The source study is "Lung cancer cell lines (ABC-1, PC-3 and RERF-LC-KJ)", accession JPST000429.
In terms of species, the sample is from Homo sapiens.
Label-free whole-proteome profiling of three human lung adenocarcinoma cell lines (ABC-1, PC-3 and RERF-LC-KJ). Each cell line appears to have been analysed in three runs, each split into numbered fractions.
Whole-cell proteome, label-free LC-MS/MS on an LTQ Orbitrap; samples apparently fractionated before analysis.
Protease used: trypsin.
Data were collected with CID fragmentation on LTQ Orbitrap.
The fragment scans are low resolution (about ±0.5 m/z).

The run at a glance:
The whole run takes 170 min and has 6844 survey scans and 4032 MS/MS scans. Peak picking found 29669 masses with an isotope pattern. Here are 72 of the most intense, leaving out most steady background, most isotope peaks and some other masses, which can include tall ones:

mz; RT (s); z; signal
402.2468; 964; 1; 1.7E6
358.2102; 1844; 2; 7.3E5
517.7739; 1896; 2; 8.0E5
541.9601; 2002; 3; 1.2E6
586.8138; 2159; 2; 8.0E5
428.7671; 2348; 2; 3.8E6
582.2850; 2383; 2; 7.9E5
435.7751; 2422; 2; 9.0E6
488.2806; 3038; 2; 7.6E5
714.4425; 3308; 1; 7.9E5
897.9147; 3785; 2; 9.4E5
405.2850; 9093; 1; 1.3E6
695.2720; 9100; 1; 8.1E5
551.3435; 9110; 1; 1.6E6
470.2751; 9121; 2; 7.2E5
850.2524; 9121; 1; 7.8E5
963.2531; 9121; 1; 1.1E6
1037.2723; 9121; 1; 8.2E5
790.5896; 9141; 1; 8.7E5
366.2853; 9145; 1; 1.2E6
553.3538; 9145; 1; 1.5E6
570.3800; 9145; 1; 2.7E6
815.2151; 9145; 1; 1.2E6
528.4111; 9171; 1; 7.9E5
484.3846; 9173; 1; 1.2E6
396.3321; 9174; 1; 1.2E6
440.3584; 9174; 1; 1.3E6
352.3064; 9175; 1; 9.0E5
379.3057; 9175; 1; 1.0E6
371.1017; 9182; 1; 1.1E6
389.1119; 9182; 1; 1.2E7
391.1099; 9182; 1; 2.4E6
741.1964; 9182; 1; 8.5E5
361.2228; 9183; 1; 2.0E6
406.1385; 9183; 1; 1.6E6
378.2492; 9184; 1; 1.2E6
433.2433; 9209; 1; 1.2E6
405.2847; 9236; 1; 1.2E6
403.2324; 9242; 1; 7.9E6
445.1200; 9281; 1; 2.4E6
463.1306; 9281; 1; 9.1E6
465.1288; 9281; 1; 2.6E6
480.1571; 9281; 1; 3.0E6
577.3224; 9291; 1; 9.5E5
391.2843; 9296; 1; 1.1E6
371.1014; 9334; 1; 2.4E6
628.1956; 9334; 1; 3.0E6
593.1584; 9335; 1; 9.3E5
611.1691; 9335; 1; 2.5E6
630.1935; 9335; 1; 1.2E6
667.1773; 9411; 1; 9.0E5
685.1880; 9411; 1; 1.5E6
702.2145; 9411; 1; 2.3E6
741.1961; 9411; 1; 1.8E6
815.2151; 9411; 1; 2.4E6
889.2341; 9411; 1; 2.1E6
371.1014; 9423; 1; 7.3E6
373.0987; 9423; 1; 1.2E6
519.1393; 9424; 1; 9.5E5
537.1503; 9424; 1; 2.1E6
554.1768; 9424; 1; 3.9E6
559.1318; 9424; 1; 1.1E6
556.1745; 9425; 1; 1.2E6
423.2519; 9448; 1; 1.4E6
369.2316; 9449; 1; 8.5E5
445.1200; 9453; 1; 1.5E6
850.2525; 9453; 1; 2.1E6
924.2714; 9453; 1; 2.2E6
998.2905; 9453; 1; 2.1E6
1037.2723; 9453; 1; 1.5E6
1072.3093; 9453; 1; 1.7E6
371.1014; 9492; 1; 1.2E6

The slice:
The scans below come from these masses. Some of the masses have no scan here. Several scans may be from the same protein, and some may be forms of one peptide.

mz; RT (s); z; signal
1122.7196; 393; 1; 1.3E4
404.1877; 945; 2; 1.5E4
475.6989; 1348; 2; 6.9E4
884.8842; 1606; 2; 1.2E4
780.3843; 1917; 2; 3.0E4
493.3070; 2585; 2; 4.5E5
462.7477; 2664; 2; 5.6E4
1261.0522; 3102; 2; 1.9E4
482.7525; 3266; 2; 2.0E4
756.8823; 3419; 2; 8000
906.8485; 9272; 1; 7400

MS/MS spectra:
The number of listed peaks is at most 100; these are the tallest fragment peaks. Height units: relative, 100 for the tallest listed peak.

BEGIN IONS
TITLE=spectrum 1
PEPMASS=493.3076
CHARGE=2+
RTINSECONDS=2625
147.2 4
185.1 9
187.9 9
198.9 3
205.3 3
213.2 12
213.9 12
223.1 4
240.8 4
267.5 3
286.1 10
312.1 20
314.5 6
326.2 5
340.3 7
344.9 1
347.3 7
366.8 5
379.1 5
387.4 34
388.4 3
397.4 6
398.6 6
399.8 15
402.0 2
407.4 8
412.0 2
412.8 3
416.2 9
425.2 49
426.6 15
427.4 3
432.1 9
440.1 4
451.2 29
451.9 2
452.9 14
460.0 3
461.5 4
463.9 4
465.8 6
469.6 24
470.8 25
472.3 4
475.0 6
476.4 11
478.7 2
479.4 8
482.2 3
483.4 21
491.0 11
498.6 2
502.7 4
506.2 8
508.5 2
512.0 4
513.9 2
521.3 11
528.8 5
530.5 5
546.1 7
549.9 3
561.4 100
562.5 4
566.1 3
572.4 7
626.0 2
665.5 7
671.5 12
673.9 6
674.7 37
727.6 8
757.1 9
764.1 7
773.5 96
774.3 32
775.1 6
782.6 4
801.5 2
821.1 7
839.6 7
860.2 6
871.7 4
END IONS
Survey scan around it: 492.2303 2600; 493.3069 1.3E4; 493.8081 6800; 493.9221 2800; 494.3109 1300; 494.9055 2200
Top candidate: LVVLGSGGVGK (confidence 0.98)
Peak identities:
  561.4 y(7)
  773.5 y(9)
  425.2 b(4)
  674.7 y(8)
  387.4 y(9) 2+
  774.3 y(9) isotope
  312.1 b(3)
  213.2 b(2)
  286.1 y(3)-NH3
  185.1 a(2)
  407.4 b(4)-H2O
  665.5 b(8)-H2O
  839.6 b(10)
  397.4 a(4)
  782.6 b(9)
  147.2 y(1)
  562.5 y(7) isotope

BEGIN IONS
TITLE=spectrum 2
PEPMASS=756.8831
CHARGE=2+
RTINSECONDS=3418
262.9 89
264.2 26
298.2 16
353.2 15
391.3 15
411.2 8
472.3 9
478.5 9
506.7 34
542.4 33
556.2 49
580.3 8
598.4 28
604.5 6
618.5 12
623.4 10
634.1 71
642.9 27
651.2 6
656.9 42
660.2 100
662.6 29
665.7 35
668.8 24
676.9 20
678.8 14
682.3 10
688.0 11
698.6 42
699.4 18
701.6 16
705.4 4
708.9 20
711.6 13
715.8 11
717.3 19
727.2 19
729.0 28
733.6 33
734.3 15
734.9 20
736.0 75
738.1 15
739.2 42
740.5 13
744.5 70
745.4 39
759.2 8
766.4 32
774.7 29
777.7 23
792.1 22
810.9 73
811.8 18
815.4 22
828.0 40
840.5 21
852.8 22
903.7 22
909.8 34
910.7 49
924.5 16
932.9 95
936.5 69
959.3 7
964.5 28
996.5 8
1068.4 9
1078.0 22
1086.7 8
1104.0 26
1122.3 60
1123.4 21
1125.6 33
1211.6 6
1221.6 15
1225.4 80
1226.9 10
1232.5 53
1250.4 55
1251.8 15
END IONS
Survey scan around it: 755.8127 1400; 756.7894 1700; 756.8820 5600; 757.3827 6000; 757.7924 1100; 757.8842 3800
Top candidate: C[+71.0371]LTQSGIAGGYKPF (confidence 0.70)
Peak identities:
  262.9 y(2)
  1225.4 y(12)
  1122.3 b(11)
  1250.4 b(12)
  739.2 y(7)
  1123.4 b(11) isotope
  959.3 b(10)
  651.2 y(6)-NH3

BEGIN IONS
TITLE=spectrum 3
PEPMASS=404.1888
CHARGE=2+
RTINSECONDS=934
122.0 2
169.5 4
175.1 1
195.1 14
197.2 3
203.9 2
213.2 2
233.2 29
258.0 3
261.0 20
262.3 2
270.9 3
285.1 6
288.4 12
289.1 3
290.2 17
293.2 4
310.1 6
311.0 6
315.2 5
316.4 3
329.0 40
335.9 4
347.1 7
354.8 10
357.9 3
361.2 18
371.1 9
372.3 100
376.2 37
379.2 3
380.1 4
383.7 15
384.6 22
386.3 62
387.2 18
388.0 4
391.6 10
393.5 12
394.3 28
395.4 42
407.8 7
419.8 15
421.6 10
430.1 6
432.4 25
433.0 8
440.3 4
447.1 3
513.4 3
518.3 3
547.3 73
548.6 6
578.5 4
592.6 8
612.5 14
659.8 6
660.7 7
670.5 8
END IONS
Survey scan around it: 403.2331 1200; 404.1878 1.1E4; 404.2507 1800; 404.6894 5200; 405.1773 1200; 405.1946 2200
Top candidate: M[+15.9949]IDAADR (confidence 0.99)
Peak identities:
  547.3 y(5)
  395.4 p-H2O 2+
  376.2 b(3)
  233.2 a(2)
  432.4 y(4)
  261.0 b(2)
  361.2 y(3)
  290.2 y(2)
  447.1 b(4)
  518.3 b(5)
  175.1 y(1)

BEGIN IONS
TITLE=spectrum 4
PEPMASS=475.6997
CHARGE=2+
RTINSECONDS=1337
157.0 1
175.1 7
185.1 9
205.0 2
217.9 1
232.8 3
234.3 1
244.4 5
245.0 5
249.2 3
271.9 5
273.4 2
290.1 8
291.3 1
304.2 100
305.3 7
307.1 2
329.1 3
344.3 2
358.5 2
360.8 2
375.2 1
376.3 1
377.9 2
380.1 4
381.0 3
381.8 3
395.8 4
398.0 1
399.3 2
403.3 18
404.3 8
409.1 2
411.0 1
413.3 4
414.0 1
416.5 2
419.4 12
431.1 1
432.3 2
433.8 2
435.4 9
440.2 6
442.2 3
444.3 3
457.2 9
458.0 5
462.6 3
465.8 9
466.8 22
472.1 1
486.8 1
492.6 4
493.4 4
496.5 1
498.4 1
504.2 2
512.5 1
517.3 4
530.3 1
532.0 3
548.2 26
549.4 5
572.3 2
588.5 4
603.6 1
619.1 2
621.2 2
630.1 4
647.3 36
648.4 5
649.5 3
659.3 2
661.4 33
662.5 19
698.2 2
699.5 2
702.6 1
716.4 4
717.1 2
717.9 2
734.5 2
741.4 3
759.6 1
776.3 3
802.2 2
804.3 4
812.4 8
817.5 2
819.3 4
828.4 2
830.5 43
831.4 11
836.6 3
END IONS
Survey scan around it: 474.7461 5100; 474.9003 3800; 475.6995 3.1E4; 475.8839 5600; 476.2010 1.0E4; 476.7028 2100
Top candidate: C[+71.0371]DLEDER (confidence 0.70)
Peak identities:
  304.2 y(2)
  647.3 b(5)
  661.4 y(5)
  548.2 y(4)
  466.8 p-H2O 2+
  403.3 b(3)
  419.4 y(3)
  290.1 b(2)
  175.1 y(1)
  648.4 b(5) isotope

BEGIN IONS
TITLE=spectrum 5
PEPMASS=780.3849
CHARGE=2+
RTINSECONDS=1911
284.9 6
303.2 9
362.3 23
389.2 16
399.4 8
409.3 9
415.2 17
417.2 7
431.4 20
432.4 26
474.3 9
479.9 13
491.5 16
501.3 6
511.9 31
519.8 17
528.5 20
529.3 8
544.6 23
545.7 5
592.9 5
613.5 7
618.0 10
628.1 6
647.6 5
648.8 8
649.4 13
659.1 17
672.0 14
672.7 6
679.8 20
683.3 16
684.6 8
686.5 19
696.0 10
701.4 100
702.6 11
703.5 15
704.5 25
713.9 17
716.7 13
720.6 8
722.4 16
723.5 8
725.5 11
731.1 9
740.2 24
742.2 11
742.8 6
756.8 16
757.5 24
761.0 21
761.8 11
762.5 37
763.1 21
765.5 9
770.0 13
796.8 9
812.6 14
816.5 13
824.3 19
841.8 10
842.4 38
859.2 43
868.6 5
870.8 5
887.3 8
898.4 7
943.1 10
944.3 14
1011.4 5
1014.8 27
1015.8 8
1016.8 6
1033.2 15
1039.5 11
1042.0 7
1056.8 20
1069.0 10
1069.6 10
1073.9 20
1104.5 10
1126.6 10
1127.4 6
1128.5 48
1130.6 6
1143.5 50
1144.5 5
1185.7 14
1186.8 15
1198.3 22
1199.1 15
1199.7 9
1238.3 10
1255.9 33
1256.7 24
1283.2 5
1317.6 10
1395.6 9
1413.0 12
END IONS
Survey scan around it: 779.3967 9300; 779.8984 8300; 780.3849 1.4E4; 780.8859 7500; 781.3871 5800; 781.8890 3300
Top candidate: TSDIEANQPLETNK (confidence 0.99)
Peak identities:
  701.4 y(6)
  1143.5 y(10)
  859.2 b(8)
  842.4 b(8)-NH3
  362.3 y(3)
  686.5 y(12) 2+
  389.2 a(4)
  702.6 y(6) isotope
  1126.6 y(10)-NH3
  1069.6 b(10)
  474.3 y(4)-NH3
  731.1 b(7)
  399.4 b(4)-H2O
  417.2 b(4)
  1127.4 y(10)-NH3 isotope
  1144.5 y(10) isotope

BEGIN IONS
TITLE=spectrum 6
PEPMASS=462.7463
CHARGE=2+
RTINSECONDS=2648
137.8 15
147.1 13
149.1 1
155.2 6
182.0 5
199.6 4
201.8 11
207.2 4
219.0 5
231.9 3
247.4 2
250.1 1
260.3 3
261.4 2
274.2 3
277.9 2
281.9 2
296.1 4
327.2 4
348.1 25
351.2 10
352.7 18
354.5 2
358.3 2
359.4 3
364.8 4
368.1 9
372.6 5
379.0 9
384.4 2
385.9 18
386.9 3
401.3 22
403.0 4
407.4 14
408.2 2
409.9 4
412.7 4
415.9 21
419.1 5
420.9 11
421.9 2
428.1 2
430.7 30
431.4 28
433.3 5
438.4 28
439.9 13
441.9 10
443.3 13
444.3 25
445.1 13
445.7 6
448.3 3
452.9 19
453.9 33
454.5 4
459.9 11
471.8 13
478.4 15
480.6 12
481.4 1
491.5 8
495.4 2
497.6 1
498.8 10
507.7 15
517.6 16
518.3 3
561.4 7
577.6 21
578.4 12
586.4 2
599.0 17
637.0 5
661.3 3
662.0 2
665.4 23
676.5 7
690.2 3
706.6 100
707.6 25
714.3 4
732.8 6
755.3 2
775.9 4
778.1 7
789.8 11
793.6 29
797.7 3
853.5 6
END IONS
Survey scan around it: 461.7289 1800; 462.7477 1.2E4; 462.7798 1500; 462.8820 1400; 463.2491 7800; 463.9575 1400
Top candidate: AM[+15.9949]EGIFIK (confidence 0.90)
Peak identities:
  706.6 y(6)
  453.9 p-H2O 2+
  348.1 b(3)
  707.6 y(6) isotope
  665.4 b(6)
  577.6 y(5)
  407.4 y(3)
  147.1 y(1)
  853.5 y(7)
  260.3 y(2)
  518.3 b(5)
  408.2 y(3) isotope

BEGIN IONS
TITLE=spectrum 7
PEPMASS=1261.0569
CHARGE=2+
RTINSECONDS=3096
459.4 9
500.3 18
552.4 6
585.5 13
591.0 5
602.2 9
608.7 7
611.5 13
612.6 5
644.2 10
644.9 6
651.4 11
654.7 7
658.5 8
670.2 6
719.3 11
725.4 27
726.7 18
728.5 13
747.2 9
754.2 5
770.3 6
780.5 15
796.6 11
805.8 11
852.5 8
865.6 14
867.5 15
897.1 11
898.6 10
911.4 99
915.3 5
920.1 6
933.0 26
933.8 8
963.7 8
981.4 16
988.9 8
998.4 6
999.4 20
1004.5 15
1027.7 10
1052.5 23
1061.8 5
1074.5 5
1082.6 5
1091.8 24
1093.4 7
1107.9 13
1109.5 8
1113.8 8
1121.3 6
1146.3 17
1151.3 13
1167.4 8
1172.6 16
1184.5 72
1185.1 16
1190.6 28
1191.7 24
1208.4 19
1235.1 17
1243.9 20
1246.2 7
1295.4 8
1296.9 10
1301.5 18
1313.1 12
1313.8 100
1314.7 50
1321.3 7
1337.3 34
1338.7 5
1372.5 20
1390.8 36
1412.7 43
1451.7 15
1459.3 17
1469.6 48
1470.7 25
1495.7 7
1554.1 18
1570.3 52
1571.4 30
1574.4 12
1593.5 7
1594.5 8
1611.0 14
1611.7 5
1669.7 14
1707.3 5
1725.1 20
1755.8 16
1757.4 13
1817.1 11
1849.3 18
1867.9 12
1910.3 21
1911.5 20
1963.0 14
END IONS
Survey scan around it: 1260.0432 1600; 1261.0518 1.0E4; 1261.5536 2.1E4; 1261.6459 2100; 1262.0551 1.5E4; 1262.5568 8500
Top candidate: YGSGSGQQSVTGVEASDDANSYWR (confidence 0.99)
Peak identities:
  1313.8 y(11)
  911.4 y(7)
  1184.5 y(10)
  1570.3 y(14)
  1314.7 y(11) isotope
  1469.6 y(13)
  1412.7 y(12)
  1337.3 b(14)
  1571.4 y(14) isotope
  1190.6 b(13)-H2O
  725.4 y(5)
  1470.7 y(13) isotope
  1191.7 b(13)-H2O isotope
  1052.5 b(11)
  1208.4 b(13)
  1451.7 y(13)-H2O
  1669.7 y(15)
  611.5 y(4)
  1151.3 y(22) 2+
  796.6 y(6)
  747.2 b(8)-H2O
  1109.5 b(12)
  852.5 b(9)
  1167.4 y(10)-NH3
  1594.5 b(17)-NH3 isotope
  1495.7 b(16)
  1593.5 b(17)-NH3
  612.6 y(4) isotope

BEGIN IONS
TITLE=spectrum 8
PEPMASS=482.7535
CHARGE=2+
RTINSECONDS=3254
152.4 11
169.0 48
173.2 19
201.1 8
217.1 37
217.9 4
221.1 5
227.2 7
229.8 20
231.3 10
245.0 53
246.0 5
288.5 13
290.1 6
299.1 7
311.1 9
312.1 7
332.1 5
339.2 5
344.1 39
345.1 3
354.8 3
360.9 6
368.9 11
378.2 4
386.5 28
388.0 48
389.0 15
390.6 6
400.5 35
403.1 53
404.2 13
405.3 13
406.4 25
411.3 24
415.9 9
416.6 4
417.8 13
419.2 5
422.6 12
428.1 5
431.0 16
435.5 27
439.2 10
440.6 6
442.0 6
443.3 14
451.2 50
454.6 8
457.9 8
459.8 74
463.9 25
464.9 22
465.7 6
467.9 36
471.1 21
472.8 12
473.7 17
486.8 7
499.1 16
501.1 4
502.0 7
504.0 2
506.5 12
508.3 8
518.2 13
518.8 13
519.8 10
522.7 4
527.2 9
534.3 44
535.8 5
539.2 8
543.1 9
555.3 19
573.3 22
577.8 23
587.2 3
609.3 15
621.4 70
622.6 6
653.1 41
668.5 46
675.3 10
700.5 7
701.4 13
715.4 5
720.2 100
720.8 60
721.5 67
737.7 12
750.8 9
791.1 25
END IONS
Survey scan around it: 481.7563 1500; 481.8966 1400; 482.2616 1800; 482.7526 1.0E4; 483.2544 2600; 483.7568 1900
Top candidate: LMVSMLDR (confidence 0.90)
Peak identities:
  720.2 y(6)
  621.4 y(5)
  403.1 y(3)
  245.0 b(2)
  534.3 y(4)
  344.1 b(3)
  217.1 a(2)
  473.7 p-H2O 2+
  431.0 b(4)
  404.2 y(3) isotope
  675.3 b(6)
  311.1 y(5) 2+
  290.1 y(2)

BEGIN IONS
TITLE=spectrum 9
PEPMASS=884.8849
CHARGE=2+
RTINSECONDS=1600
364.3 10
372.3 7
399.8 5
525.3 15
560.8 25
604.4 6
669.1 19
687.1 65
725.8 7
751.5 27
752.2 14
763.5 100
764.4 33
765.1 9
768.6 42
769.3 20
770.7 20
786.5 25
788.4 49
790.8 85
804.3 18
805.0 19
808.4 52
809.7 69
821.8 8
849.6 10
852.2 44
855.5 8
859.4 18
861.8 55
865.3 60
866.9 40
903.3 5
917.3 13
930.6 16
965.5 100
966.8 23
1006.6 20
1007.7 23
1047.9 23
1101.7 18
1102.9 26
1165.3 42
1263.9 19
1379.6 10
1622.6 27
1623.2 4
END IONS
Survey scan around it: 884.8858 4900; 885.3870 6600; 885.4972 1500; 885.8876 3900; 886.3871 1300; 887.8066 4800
Top candidate: ENSSSVTVSDPEM[+15.9949]ENK (confidence 0.90)
Peak identities:
  965.5 y(8)
  763.5 y(6)
  1165.3 y(10)
  764.4 y(6) isotope
  1622.6 b(15)
  786.5 b(8)-H2O
  1006.6 b(10)
  804.3 b(8)
  1379.6 b(13)
  372.3 y(3)-H2O
  604.4 b(6)

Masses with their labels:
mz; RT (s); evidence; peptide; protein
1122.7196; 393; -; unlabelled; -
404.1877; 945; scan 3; M[+15.9949]IDAADR; ARL8B
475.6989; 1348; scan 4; C[+71.0371]DLEDER (uncertain); RAP1B (or a close relative), if the peptide is right
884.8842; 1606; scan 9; ENSSSVTVSDPEM[+15.9949]ENK; UMAD1
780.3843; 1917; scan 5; TSDIEANQPLETNK; UMAD1
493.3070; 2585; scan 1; LVVLGSGGVGK; RAP1B (or a close relative)
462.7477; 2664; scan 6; AM[+15.9949]EGIFIK; SDF2L1
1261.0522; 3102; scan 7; YGSGSGQQSVTGVEASDDANSYWR; SDF2L1
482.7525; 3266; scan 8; LMVSMLDR; SRI
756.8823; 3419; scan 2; C[+71.0371]LTQSGIAGGYKPF (uncertain); SRI, if the peptide is right
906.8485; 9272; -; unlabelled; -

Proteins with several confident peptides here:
- Scans 5 and 9: 2 peptides of UBAP1-MVB12-associated (UMA)-domain containing protein 1 (UMAD1, C9J7I0). These scans cover residues 42-71 of its 137 residues.
- Scans 6 and 7: 2 peptides of Stromal cell-derived factor 2-like protein 1 (SDF2L1, Q9HCN8). These scans cover residues 60-83 and 202-209 of its 221 residues.